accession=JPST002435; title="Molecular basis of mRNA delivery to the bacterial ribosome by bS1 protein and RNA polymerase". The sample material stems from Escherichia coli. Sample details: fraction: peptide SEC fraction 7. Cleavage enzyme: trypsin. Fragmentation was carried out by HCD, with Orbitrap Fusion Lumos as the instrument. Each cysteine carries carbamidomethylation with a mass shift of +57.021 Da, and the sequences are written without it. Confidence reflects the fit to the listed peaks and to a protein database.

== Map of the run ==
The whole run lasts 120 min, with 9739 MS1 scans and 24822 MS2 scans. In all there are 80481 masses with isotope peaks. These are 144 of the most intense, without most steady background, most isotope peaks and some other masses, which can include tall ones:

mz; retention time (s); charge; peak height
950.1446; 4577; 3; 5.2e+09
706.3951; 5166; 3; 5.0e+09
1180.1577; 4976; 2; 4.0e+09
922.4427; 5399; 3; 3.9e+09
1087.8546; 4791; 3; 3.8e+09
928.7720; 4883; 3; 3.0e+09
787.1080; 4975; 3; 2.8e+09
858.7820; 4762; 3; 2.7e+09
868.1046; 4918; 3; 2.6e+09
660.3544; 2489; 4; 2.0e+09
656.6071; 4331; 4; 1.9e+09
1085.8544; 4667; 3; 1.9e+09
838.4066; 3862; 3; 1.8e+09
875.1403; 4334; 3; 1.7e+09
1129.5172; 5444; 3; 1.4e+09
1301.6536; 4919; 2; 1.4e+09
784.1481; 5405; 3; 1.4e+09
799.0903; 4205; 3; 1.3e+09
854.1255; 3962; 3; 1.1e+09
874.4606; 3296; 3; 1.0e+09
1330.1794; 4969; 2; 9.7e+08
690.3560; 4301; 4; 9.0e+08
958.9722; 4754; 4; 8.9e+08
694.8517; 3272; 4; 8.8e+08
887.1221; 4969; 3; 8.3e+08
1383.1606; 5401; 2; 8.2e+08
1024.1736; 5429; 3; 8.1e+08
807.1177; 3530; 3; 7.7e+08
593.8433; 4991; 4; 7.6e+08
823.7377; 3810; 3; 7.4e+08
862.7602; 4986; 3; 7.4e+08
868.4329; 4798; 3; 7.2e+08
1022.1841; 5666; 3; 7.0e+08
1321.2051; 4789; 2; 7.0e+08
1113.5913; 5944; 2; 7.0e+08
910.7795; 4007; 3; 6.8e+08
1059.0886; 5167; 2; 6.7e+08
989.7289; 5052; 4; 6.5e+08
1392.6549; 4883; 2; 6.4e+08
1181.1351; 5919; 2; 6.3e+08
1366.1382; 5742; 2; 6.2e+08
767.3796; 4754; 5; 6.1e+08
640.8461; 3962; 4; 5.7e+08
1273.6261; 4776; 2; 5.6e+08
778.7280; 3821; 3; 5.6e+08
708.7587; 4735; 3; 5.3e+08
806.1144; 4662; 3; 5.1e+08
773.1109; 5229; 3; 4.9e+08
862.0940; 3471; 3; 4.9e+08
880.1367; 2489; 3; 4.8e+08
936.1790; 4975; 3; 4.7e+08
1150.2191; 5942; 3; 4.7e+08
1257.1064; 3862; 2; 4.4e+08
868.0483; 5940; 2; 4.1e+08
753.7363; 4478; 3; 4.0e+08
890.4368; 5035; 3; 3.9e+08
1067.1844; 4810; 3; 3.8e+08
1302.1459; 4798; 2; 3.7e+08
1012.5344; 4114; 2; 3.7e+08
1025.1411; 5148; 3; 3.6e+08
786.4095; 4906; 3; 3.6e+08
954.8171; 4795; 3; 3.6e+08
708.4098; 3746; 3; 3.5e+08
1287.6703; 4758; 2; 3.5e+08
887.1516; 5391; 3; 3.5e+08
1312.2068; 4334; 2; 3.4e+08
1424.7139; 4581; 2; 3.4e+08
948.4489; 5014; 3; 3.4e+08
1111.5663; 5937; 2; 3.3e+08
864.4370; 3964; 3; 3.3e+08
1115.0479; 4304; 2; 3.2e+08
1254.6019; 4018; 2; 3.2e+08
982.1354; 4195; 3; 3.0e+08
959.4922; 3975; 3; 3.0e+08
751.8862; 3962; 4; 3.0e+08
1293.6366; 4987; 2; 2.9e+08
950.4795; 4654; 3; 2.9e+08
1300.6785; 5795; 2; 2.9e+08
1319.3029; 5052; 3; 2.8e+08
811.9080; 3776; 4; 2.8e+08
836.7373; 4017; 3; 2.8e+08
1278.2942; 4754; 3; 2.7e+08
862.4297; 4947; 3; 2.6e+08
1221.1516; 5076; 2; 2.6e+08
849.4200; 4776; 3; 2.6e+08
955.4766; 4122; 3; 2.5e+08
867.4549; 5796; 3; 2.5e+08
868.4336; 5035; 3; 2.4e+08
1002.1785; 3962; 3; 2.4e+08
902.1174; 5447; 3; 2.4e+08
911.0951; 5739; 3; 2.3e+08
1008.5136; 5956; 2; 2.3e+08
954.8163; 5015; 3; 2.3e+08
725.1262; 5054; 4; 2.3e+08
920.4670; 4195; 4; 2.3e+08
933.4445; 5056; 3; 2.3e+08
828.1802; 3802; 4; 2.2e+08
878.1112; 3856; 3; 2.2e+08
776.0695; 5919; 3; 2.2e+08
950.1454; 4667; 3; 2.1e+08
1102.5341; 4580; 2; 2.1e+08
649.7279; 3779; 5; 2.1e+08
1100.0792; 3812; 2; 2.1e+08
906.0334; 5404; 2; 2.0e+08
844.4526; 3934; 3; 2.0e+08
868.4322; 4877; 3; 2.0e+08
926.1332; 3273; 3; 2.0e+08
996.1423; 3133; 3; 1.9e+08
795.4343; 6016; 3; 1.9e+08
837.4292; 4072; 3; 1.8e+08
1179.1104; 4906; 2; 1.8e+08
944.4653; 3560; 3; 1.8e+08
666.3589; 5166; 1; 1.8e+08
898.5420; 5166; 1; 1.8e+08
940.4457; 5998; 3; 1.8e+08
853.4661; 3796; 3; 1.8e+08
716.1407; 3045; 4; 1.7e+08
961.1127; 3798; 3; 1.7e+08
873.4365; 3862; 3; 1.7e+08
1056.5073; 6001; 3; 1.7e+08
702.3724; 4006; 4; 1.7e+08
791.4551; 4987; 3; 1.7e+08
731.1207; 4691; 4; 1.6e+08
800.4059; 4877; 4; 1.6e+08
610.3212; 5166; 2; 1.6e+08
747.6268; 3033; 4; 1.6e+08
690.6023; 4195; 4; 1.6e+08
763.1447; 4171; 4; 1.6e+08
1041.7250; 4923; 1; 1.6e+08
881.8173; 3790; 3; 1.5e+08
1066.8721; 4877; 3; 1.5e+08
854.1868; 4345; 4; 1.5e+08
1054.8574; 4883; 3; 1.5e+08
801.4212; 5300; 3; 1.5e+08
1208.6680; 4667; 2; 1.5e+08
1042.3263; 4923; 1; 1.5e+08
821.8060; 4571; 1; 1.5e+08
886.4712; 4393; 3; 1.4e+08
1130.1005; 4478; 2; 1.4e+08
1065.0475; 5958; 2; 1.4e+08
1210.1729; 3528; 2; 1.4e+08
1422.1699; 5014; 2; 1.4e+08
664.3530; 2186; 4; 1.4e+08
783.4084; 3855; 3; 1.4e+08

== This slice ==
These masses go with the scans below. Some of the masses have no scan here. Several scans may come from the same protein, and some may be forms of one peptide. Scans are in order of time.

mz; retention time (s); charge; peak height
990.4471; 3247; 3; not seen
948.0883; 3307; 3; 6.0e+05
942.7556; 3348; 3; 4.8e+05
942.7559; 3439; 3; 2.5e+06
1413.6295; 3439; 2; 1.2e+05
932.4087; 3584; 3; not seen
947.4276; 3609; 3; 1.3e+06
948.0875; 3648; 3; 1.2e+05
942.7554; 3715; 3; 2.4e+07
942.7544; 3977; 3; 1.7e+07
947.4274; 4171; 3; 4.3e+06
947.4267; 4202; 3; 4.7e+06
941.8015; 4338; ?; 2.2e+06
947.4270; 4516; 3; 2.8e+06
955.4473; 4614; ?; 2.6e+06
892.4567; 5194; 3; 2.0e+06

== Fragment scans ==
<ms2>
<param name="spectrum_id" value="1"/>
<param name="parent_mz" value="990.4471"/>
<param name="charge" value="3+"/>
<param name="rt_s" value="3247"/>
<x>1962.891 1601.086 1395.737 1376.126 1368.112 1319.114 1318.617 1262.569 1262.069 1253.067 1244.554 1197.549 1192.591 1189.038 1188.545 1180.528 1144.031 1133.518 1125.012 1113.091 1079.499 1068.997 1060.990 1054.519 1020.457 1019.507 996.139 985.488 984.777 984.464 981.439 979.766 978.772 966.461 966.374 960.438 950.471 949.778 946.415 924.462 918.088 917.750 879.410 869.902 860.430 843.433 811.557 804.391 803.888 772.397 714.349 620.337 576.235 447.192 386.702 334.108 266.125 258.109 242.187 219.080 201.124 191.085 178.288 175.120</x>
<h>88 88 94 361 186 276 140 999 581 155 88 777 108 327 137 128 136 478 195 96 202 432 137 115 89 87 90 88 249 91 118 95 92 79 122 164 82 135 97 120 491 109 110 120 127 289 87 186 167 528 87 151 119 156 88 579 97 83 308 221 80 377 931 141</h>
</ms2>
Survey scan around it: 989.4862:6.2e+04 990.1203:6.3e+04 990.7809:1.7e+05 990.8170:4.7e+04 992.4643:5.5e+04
Peaks accounted for: y20^2 M+1 1262.569, y19^2 1197.549, y20^2 1262.069, b3 334.108, y18^2 1133.518, y17^2 1068.997, a2 191.085, y22^2 1376.126, y19-NH3^2 1189.038, y21^2 M+1 1319.114, prec-NH3^3 984.777, b2 219.080, y9 1079.499, y18-NH3^2 1125.012, y13^2 M+1 804.391, y13^2 803.888, b4 447.192, y20-H2O^2 1253.067, y5 620.337, y1 175.120, y21^2 1318.617, y19-H2O^2 1188.545, y14^2 860.430, y15^2 924.462, b5 576.235, y21^3 879.410, y22^3 917.750, y10 1192.591, internal EQ 258.109
Call: SMDLEQECEQLREELNETN(deam)SETKR [65%]; SMDLEQECEQLREELN(deam)ETNSETKR [35%]

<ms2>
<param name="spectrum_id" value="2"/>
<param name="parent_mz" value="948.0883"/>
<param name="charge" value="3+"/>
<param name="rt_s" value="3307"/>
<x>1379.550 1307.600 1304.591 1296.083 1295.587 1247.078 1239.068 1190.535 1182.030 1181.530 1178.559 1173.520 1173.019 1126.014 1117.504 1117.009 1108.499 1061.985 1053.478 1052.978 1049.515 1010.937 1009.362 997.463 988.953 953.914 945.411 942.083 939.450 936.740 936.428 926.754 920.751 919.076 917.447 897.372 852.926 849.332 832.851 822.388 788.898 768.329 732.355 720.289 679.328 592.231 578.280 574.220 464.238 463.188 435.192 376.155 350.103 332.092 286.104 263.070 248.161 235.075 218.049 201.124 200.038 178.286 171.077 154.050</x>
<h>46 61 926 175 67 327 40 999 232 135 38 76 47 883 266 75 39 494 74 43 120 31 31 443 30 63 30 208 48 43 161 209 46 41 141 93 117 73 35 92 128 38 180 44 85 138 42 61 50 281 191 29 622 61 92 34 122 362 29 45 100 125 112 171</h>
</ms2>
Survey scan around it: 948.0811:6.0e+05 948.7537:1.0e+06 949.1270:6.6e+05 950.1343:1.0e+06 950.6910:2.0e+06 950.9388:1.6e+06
Peaks accounted for: y19^2 1190.535, y21^2 1304.591, y18^2 1126.014, b3 350.103, y17^2 1061.985, y16^2 997.463, b2 235.075, y20^2 1247.078, b4 463.188, y18-NH3^2 1117.504, y19-NH3^2 1182.030, prec-CH4SO^3 926.754, prec-H2O^3 942.083, a4 435.192, y12^2 732.355, y21-NH3^2 1296.083, y8 936.428, y15^2 917.447, b5 592.231, y19-H2O^2 1181.530, y13^2 788.898, y2 248.161, y9 1049.515, y14^2 852.926, b2-CH4SO 171.077, b14^2 897.372, y7 822.388, b3-CH4SO 286.104, y6 679.328, y18-H2O^2 1117.009, y17-NH3^2 1053.478, b7 849.332, y21-H2O^2 1295.587, b15^2 953.914, b5-H2O 574.220, b3-H2O 332.092, y11 1307.600, y4 464.238, b11 1379.550, b6 720.289, y17-H2O^2 1052.978, y5 578.280, y22^3 919.076, b12^2 768.329, y10 1178.559, b13^2 832.851, internal M(ox)D 263.070, b8 1009.362, b16^2 1010.937, y16-NH3^2 988.953, internal M(ox)DL 376.155
Call: SM(ox)DLEQECEQLREELNE(me)TNSETK [90%]

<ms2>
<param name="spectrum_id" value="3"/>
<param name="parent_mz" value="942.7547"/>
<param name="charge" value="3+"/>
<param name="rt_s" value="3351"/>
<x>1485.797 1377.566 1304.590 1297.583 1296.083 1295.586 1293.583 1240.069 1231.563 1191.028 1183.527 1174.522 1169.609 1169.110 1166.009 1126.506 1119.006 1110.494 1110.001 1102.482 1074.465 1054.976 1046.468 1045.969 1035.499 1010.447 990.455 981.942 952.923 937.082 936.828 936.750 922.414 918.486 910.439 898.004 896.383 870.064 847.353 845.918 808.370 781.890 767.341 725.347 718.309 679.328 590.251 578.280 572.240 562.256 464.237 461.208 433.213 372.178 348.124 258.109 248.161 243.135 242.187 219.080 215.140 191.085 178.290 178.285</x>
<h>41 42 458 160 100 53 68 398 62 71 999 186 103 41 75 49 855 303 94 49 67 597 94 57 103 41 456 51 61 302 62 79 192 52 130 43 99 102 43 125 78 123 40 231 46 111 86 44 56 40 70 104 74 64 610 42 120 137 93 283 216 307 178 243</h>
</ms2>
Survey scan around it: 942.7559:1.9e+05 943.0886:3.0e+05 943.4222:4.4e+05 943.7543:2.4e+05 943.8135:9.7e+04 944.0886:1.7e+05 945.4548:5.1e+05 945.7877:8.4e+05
Peaks accounted for: nothing assigned
Call: not identified

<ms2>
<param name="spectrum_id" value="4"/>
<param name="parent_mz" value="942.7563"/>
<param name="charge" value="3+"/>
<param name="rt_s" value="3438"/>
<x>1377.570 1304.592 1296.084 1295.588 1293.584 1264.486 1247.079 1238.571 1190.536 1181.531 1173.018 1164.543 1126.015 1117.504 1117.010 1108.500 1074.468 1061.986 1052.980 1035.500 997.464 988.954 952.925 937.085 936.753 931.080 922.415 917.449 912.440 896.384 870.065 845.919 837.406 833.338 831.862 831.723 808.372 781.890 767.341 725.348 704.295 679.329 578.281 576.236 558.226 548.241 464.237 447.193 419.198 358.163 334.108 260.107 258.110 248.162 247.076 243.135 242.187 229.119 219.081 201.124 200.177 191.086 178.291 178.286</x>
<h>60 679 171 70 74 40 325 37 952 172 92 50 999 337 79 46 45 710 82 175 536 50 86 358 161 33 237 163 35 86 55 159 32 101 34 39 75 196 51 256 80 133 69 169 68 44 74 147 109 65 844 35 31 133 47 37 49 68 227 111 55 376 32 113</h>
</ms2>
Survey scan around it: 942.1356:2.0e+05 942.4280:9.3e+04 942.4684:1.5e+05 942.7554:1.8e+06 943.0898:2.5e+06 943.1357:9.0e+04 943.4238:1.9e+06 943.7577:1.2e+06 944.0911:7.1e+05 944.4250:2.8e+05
Against scan 2, the neutral mass is about 16.00 Da lighter. The peaks in common include scan 2's y6, y15^2, y16^2, y17^2, y18^2, y19^2, y20^2 and y21^2. Shifted by that mass: that scan's b2 to 219.081, b3 to 334.108, b4 to 447.193, b5 to 576.236, b6 to 704.295.
Peaks accounted for: y18^2 1126.015, y19^2 1190.536, b3 334.108, y17^2 1061.986, y21^2 1304.592, y16^2 997.464, a2 191.086, prec-NH3^3 937.085, y18-NH3^2 1117.504, y20^2 1247.079, y12^2 725.348, y8 922.415, b2 219.081, y13^2 781.890, y9 1035.500, y19-H2O^2 1181.531, y21-NH3^2 1296.084, b5 576.236, y15^2 917.449, prec-H2O^3 936.753, y14^2 845.919, b4 447.193, y6 679.329, y2 248.162, internal DL-CO 201.124, a4 419.198, b7 833.338, b19-H2O^2 1173.018, b14^2 896.384, b15^2 952.925, y17-H2O^2 1052.980, b6 704.295, y18-H2O^2 1117.010, y7 808.372, y11 1293.584, y4 464.237, y21-H2O^2 1295.588, y5 578.281, b5-H2O 558.226, internal DL 229.119, internal DLE 358.163, b11 1377.570, y21^3 870.065, b12^2 767.341, y10 1164.543, y16-NH3^2 988.954, internal MD 247.076, b17^2 1074.468, a5 548.241, b10 1264.486, y20^3 831.723, y20-NH3^2 1238.571, internal LE 243.135, b13^2 831.862, y14-NH3^2 837.406, internal EQ 258.110
Call: SMDLEQECE(me)QLREELNETNSETK [90%]

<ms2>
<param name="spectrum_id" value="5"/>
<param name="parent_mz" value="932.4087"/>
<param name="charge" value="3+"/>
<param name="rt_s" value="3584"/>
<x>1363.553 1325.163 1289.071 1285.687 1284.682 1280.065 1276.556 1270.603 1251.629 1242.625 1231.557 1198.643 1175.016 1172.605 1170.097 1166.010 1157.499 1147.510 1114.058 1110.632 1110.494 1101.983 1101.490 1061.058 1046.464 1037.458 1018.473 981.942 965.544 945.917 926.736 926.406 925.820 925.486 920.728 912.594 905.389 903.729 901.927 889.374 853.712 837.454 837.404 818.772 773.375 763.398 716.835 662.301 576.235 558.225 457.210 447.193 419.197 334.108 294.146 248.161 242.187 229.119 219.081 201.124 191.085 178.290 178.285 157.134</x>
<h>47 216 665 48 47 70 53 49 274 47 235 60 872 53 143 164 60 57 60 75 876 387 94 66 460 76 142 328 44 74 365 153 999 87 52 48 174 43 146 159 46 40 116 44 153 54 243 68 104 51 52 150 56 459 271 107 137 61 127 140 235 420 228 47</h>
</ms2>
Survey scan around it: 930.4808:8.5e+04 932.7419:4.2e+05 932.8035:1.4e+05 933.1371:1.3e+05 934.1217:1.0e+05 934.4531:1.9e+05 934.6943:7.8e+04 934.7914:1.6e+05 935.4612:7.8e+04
Relative to scan 4, this peptide measures about 31.04 Da lighter. Shared peaks include that scan's b2, b3, b4, b5 and y2. Shifted by that mass, divided by the ion's charge: that scan's y15^2 to 901.927, y16^2 to 981.942, y17^2 to 1046.464, y18^2 to 1110.494, y19^2 to 1175.016.
Peaks accounted for: y18^2 1110.494, y19^2 1175.016, y21^2 1289.071, y17^2 1046.464, b3 334.108, y18-NH3^2 1101.983, prec-NH3^3 926.736, y16^2 981.942, y12^2 716.835, a2 191.085, y20^2 1231.557, y8 905.389, y19-H2O^2 1166.010, b14^2 889.374, y13^2 773.375, prec-H2O^3 926.406, b4 447.193, y15^2 901.927, y9 1018.473, internal DL-CO 201.124, b2 219.081, y14^2 837.404, y2 248.161, b5 576.235, y18-H2O^2 1101.490, y17-H2O^2 1037.458, b15^2 945.917, y21-H2O^2 1280.065, y6 662.301, internal DL 229.119, y10 1147.510, a4 419.197, y11 1276.556, b5-H2O 558.225, b11 1363.553
Call: SMDLEQECEQLREELNETN(-nh3)SETK [60%]; SMDLEQECEQLREELN(-nh3)ETNSETK [10%]

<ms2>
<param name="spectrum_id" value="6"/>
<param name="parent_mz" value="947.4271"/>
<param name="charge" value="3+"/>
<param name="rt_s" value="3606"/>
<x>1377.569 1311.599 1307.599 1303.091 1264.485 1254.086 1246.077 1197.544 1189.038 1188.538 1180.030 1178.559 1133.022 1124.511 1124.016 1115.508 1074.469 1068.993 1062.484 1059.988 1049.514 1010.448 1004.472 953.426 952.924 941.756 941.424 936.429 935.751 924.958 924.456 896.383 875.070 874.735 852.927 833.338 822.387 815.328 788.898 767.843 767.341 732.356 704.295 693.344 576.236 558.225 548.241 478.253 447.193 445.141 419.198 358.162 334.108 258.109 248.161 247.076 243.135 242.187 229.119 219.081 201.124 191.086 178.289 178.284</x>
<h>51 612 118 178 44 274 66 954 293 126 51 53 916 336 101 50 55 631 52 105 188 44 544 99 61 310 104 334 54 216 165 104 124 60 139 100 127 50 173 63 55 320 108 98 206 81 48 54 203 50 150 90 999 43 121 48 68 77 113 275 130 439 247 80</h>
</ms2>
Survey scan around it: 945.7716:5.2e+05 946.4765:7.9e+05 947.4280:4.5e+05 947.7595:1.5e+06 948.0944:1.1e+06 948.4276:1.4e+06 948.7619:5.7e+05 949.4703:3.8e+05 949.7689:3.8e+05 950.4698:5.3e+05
Against scan 4, the neutral mass is about 14.01 Da heavier. Shared peaks include that scan's b7, b10, b11, b12^2, b14^2, b15^2, b17^2 and y2. Shifted by that mass: scan 4's y4 to 478.253, y6 to 693.344, y7 to 822.387, y8 to 936.429, y9 to 1049.514.
Peaks accounted for: b3 334.108, y19^2 1197.544, y18^2 1133.022, y17^2 1068.993, y21^2 1311.599, y16^2 1004.472, a2 191.086, y18-NH3^2 1124.511, y8 936.429, y12^2 732.356, prec-NH3^3 941.756, y19-NH3^2 1189.038, b2 219.081, y20^2 1254.086, y15^2 M+1 924.958, b5 576.236, b4 447.193, y9 1049.514, y21-NH3^2 1303.091, y13^2 788.898, y15^2 924.456, a4 419.198, y14^2 852.927, internal DL-CO 201.124, y7 822.387, y19-H2O^2 1188.538, y21^3 M+1 875.070, y2 248.161, y11 1307.599, internal DL 229.119, b6 704.295, y17-H2O^2 1059.988, prec-H2O^3 941.424, b14^2 896.383, y18-H2O^2 1124.016, b7 833.338, b15^2 M+1 953.426, y6 693.344, internal DLE 358.162, b5-H2O 558.225, internal LE 243.135, b12^2 M+1 767.843, b15^2 952.924, y21^3 874.735, b12^2 767.341, b17^2 1074.469, y4 478.253, y10 1178.559, b11 1377.569, b7-H2O 815.328, a5 548.241, internal MD 247.076, b10 1264.485, internal EQ 258.109
Call: SMDLEQECE(me)QLREELNETNSE(me)TK [90%]

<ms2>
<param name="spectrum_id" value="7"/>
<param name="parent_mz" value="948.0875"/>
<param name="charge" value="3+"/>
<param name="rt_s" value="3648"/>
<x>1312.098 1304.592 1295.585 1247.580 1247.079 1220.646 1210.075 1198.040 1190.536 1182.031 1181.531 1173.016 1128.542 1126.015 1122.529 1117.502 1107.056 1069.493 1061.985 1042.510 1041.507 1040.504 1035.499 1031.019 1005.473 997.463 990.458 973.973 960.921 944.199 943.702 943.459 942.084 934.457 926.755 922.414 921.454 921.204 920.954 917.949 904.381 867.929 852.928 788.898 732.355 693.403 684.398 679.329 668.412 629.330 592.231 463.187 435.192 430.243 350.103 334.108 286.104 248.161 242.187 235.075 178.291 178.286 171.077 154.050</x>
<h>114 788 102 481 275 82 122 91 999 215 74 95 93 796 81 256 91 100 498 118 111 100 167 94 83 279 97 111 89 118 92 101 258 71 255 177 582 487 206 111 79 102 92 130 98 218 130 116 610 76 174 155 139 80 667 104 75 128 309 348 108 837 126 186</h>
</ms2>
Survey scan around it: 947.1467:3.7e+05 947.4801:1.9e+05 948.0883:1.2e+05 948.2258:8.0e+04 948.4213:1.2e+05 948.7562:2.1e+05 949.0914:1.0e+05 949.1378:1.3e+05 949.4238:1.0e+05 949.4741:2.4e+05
Peaks accounted for: y19^2 1190.536, y18^2 1126.015, y21^2 1304.592, b3 350.103, y17^2 1061.985, y20^2 M+1 1247.580, b2 235.075, y16^2 997.463, y20^2 1247.079, prec-H2O^3 942.084, y18-NH3^2 1117.502, prec-CH4SO^3 926.755, y19-NH3^2 1182.031, y8 922.414, b5 592.231, y9 1035.499, b4 463.187, a4 435.192, y13^2 788.898, y2 248.161, b2-CH4SO 171.077, y6 679.329, y21-H2O^2 1295.585, y12^2 732.355, y14^2 852.928, b15^2 960.921, b14^2 904.381, b3-CH4SO 286.104, y19-H2O^2 1181.531
Call: SM(ox)DLEQECEQLREE(me)LNETNSETK [35%]; SM(ox)DLEQECEQLRE(me)ELNETNSETK [35%]; SM(ox)DLEQECEQLR(me)EELNETNSETK [20%]

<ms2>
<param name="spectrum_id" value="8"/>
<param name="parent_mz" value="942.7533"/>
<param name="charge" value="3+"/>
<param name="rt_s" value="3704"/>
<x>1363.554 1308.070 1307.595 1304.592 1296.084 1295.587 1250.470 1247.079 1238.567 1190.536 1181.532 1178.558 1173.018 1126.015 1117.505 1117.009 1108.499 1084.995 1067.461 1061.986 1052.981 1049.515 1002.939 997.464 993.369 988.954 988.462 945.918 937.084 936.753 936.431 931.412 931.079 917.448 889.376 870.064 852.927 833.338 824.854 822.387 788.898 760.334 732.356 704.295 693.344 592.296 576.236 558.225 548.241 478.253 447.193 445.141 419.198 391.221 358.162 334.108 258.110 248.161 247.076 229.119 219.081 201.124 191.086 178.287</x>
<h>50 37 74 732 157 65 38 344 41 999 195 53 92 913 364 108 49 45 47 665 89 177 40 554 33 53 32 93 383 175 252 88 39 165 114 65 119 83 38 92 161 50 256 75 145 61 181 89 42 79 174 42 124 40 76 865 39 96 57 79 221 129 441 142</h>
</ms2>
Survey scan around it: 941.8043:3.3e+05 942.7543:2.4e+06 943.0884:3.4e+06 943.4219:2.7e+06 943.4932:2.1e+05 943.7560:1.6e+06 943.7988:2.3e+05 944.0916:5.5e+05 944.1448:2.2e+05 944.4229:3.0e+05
Same precursor as scan 4, but 4 min later. A modification may sit on another residue here, which would move the fragments between the two sites. Shared peaks include that scan's y15^2, y16^2, y17^2, y18^2, y19^2, y20^2, y21^2 and y21^3.
Peaks accounted for: y19^2 1190.536, y18^2 1126.015, b3 334.108, y21^2 1304.592, y17^2 1061.986, y16^2 997.464, a2 191.086, prec-NH3^3 937.084, y18-NH3^2 1117.505, y20^2 1247.079, y12^2 732.356, y8 936.431, b2 219.081, y19-H2O^2 1181.532, b5 576.236, y9 1049.515, prec-H2O^3 936.753, b4 447.193, y15^2 917.448, y13^2 788.898, y21-NH3^2 1296.084, y6 693.344, internal DL-CO 201.124, a4 419.198, y14^2 852.927, b14^2 889.376, y18-H2O^2 1117.009, y2 248.161, b15^2 945.918, y7 822.387, y17-H2O^2 1052.981, b5-H2O 558.225, b7 833.338, y4 478.253, internal DL 229.119, internal DLE 358.162, b6 704.295, y11 1307.595, y21^3 870.064, y21-H2O^2 1295.587, y5 592.296, internal MD 247.076, y10 1178.558, y16-NH3^2 988.954, b12^2 760.334, b11 1363.554, b17^2 1067.461, a5 548.241, y20-NH3^2 1238.567, y3 391.221, b16^2 1002.939, internal EQ 258.110, b10 1250.470, b13^2 824.854, b8 993.369, y16-H2O^2 988.462
Call: SMDLEQECEQLREELNETNSE(me)TK [90%]

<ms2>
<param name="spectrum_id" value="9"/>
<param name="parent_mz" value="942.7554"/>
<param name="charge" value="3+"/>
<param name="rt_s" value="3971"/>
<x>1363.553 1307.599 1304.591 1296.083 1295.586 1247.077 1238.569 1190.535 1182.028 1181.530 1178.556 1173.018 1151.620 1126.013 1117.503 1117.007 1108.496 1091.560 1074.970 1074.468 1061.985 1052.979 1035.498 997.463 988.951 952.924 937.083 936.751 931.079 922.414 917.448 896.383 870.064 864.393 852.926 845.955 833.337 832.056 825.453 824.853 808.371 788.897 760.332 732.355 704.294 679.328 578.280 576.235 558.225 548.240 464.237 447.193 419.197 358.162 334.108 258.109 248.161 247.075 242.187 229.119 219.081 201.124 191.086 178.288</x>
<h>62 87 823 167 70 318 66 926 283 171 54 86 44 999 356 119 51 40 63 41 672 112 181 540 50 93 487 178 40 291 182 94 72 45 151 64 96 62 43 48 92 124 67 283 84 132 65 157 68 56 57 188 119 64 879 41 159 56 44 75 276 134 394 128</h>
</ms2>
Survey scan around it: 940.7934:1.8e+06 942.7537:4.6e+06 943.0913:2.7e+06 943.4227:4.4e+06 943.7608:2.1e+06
The same precursor as scan 4, but 9 min later. A modification may sit on another residue here, which would move the fragments between the two sites. Recurring here: that scan's y15^2, y16^2, y17^2, y18^2, y19^2, y20^2, y21^2 and y21^3.
Peaks accounted for: y18^2 1126.013, y19^2 1190.535, b3 334.108, y21^2 1304.591, y17^2 1061.985, y16^2 997.463, prec-NH3^3 937.083, a2 191.086, y18-NH3^2 1117.503, y20^2 1247.077, y8 922.414, y19-H2O^2 M+1 1182.028, y12^2 732.355, b2 219.081, b4 447.193, y15^2 917.448, y9 1035.498, prec-H2O^3 936.751, y19-H2O^2 1181.530, y21-NH3^2 1296.083, y2 248.161, b5 576.235, y14^2 852.926, internal DL-CO 201.124, y6 679.328, y13^2 788.897, a4 419.197, y18-H2O^2 1117.007, y17-H2O^2 1052.979, b7 833.337, b14^2 896.383, b15^2 952.924, y7 808.371, y11 1307.599, b19-H2O^2 1173.018, b6 704.294, internal DL 229.119, y21^3 870.064, y21-H2O^2 1295.586, b5-H2O 558.225, b12^2 760.332, y20-NH3^2 1238.569, y5 578.280, internal DLE 358.162, b17^2 M+1 1074.970, b11 1363.553, y4 464.237, internal MD 247.075, a5 548.240, y10 1178.556, y16-NH3^2 988.951, b13^2 824.853, b17^2 1074.468, internal EQ 258.109
Call: SMDLEQECEQLREE(me)LNETNSETK [85%]; SMDLEQECEQLRE(me)ELNETNSETK [5%]

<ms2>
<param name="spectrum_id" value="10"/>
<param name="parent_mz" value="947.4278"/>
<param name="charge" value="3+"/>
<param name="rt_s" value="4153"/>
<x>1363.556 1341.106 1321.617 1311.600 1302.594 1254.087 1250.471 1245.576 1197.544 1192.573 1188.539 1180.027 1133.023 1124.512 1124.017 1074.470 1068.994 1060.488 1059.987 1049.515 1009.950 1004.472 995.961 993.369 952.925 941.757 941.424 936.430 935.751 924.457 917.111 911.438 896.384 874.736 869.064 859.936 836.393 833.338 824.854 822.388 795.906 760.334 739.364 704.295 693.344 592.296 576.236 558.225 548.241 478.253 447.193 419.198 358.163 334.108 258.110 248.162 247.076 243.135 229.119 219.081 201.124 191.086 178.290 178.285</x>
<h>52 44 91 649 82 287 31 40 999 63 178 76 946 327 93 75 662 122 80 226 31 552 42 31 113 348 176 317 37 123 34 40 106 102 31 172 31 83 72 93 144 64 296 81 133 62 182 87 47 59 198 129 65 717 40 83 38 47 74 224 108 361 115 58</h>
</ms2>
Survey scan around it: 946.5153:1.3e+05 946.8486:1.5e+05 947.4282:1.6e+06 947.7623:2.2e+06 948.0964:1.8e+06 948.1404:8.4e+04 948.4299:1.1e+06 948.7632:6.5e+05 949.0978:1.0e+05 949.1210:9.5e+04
Same precursor as scan 6, but 9 min later. A modification may sit on another residue here, which would move the fragments between the two sites. Shared peaks include scan 6's y15^2, y16^2, y17^2, y18^2, y19^2, y20^2, y21^2 and y21^3.
Peaks accounted for: y19^2 1197.544, y18^2 1133.023, b3 334.108, y17^2 1068.994, y21^2 1311.600, y16^2 1004.472, a2 191.086, prec-NH3^3 941.757, y18-NH3^2 1124.512, y8 936.430, y12^2 739.364, y20^2 1254.087, y9 1049.515, b2 219.081, b4 447.193, b5 576.236, y19-H2O^2 1188.539, prec-H2O^3 941.424, y14^2 859.936, y13^2 795.906, y6 693.344, a4 419.198, y15^2 924.457, y17-NH3^2 1060.488, b15^2 952.925, internal DL-CO 201.124, b14^2 896.384, y21^3 874.736, y18-H2O^2 1124.017, y7 822.388, y11 1321.617, b5-H2O 558.225, y2 248.162, b7 833.338, y21-H2O^2 1302.594, b6 704.295, y17-H2O^2 1059.987, b17^2 1074.470, internal DL 229.119, b13^2 824.854, internal DLE 358.163, b12^2 760.334, y10 1192.573, y5 592.296, y4 478.253, b11 1363.556, a5 548.241, internal LE 243.135, y16-NH3^2 995.961, internal EQ 258.110, y20-NH3^2 1245.576, internal MD 247.076, y20^3 836.393, b16^2 1009.950, b8 993.369, b10 1250.471
Call: SMDLEQECEQLREE(me)LNETNSE(me)TK [85%]

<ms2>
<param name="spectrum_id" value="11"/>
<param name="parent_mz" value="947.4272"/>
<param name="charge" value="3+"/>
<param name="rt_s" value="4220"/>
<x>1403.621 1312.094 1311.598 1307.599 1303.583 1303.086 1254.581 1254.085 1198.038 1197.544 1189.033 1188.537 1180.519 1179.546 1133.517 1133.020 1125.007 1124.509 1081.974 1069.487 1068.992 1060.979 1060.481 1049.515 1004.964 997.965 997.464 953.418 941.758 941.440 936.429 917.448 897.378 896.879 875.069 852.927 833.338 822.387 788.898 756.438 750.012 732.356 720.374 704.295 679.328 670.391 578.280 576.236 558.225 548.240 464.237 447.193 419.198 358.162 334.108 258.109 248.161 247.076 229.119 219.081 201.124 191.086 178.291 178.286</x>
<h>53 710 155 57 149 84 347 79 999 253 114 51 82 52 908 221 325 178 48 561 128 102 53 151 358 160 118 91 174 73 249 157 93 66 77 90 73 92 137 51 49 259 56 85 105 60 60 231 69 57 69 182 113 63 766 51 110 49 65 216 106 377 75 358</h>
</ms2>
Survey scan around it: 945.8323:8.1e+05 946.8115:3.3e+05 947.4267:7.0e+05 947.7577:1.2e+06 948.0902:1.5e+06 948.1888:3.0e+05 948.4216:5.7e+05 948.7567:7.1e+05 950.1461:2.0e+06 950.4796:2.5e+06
Same precursor as scan 6, but 10 min later. A modification may sit on another residue here, which would move the fragments between the two sites. Recurring here: that scan's y12^2, y13^2, y14^2, y17^2, y18^2, y19^2, y20^2 and y21^2.
Peaks accounted for: b3 334.108, a2 191.086, y18-NH3^2 M+1 1125.007, y12^2 732.356, y19^2 1197.544, y8 936.429, b5 576.236, y18^2 1133.020, b2 219.081, b4 447.193, y18-NH3^2 1124.509, prec-NH3^3 941.758, y16^2 M+1 997.965, y15^2 917.448, y21^2 1311.598, y9 1049.515, y21-NH3^2 M+1 1303.583, y13^2 788.898, y17^2 1068.992, y16^2 997.464, b19^2 1189.033, a4 419.198, y2 248.161, internal DL-CO 201.124, y6 679.328, y17-NH3^2 M+1 1060.979, y7 822.387, y14^2 852.927, b6 704.295, y21-NH3^2 1303.086, b19-NH3^2 1180.519, y20^2 1254.085, y4 464.237, b5-H2O 558.225, internal DL 229.119, internal DLE 358.162, y5 578.280, a5 548.240, y11 1307.599, y17-NH3^2 1060.481, internal EQ 258.109, y19-H2O^2 1188.537, internal MD 247.076
Call: SMDLEQE(me)CEQLREELNE(me)TNSETK [85%]

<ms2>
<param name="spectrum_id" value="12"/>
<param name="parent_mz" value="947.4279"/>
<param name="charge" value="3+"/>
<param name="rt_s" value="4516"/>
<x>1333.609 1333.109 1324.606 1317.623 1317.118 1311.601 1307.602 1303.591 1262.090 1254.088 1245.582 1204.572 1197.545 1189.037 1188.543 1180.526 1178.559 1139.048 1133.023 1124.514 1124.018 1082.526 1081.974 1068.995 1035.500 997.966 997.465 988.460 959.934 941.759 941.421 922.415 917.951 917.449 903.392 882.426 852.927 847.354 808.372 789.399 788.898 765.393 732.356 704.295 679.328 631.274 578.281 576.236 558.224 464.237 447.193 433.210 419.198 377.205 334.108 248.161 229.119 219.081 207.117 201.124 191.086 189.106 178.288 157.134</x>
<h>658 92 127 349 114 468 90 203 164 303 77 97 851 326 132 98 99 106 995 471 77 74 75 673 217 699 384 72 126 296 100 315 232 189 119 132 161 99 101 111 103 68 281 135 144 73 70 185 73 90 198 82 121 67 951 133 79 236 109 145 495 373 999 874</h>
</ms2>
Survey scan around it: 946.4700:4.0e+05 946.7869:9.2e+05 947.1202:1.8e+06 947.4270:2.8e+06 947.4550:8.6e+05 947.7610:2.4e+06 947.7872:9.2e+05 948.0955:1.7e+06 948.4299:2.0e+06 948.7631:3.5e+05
Same precursor as scan 10, but 6 min later. A modification may sit on another residue here, which would move the fragments between the two sites. Recurring here: that scan's b5, b6, y2, y17^2, y18^2, y19^2, y20^2 and y21^2.
Peaks accounted for: y18^2 1133.023, b3 334.108, y19^2 1197.545, y16^2 M+1 997.966, y17^2 1068.995, a2 191.086, y18-NH3^2 1124.514, y21^2 1311.601, y16^2 997.465, y3^2 189.106, y19-H2O^2 M+1 1189.037, y8 922.415, y20^2 1254.088, prec-NH3^3 941.759, y12^2 732.356, b2 219.081, y15^2 M+1 917.951, y9 1035.500, b4 447.193, y15^2 917.449, b5 576.236, y14^2 852.927, internal DL-CO 201.124, y6 679.328, b6 704.295, y2 248.161, y19-H2O^2 1188.543, b15^2 959.934, a4 419.198, b14^2 903.392, y13^2 M+1 789.399, y13^2 788.898, y7 808.372, prec-H2O^3 941.421, b7 847.354, y10 1178.559, y4 464.237, y11 1307.602, internal DL 229.119, y20-NH3^2 1245.582, y18-H2O^2 1124.018, b5-H2O 558.224, y16-H2O^2 988.460, y5 578.281, y3 377.205
Call: SMDLEQE(me)CEQLREE(me)LNETNSETK [75%]; SMDLEQE(me)CEQLRE(me)ELNETNSETK [15%]

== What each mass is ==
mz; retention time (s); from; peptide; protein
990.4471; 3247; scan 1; SMDLEQECEQLREELNETN(deam)SETKR (site uncertain); rpoC
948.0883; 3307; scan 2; SM(ox)DLEQECEQLREELNE(me)TNSETK; rpoC
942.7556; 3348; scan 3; not assigned; -
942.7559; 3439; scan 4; SMDLEQECE(me)QLREELNETNSETK; rpoC
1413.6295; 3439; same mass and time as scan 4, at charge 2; SMDLEQECE(me)QLREELNETNSETK; rpoC
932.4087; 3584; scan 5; SMDLEQECEQLREELNETN(-nh3)SETK (uncertain); rpoC, if the peptide is right
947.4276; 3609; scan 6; SMDLEQECE(me)QLREELNETNSE(me)TK; rpoC
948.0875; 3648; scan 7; SM(ox)DLEQECEQLREE(me)LNETNSETK (site uncertain); rpoC
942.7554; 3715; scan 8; SMDLEQECEQLREELNETNSE(me)TK; rpoC
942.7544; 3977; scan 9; SMDLEQECEQLREE(me)LNETNSETK (site uncertain); rpoC
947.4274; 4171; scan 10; SMDLEQECEQLREE(me)LNETNSE(me)TK; rpoC
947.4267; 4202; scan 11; SMDLEQE(me)CEQLREELNE(me)TNSETK; rpoC
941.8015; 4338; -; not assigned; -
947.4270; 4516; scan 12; SMDLEQE(me)CEQLREE(me)LNETNSETK (site uncertain); rpoC
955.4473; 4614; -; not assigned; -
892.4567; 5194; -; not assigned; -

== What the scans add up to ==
- Scans 1, 2, 4, 6, 7, 8, 9, 10, 11 and 12: 2 peptides of DNA-directed RNA polymerase subunit beta' (rpoC, P0A8T8). These scans cover residues 191-214 of its 1407 residues. Scan 5 may belong here too.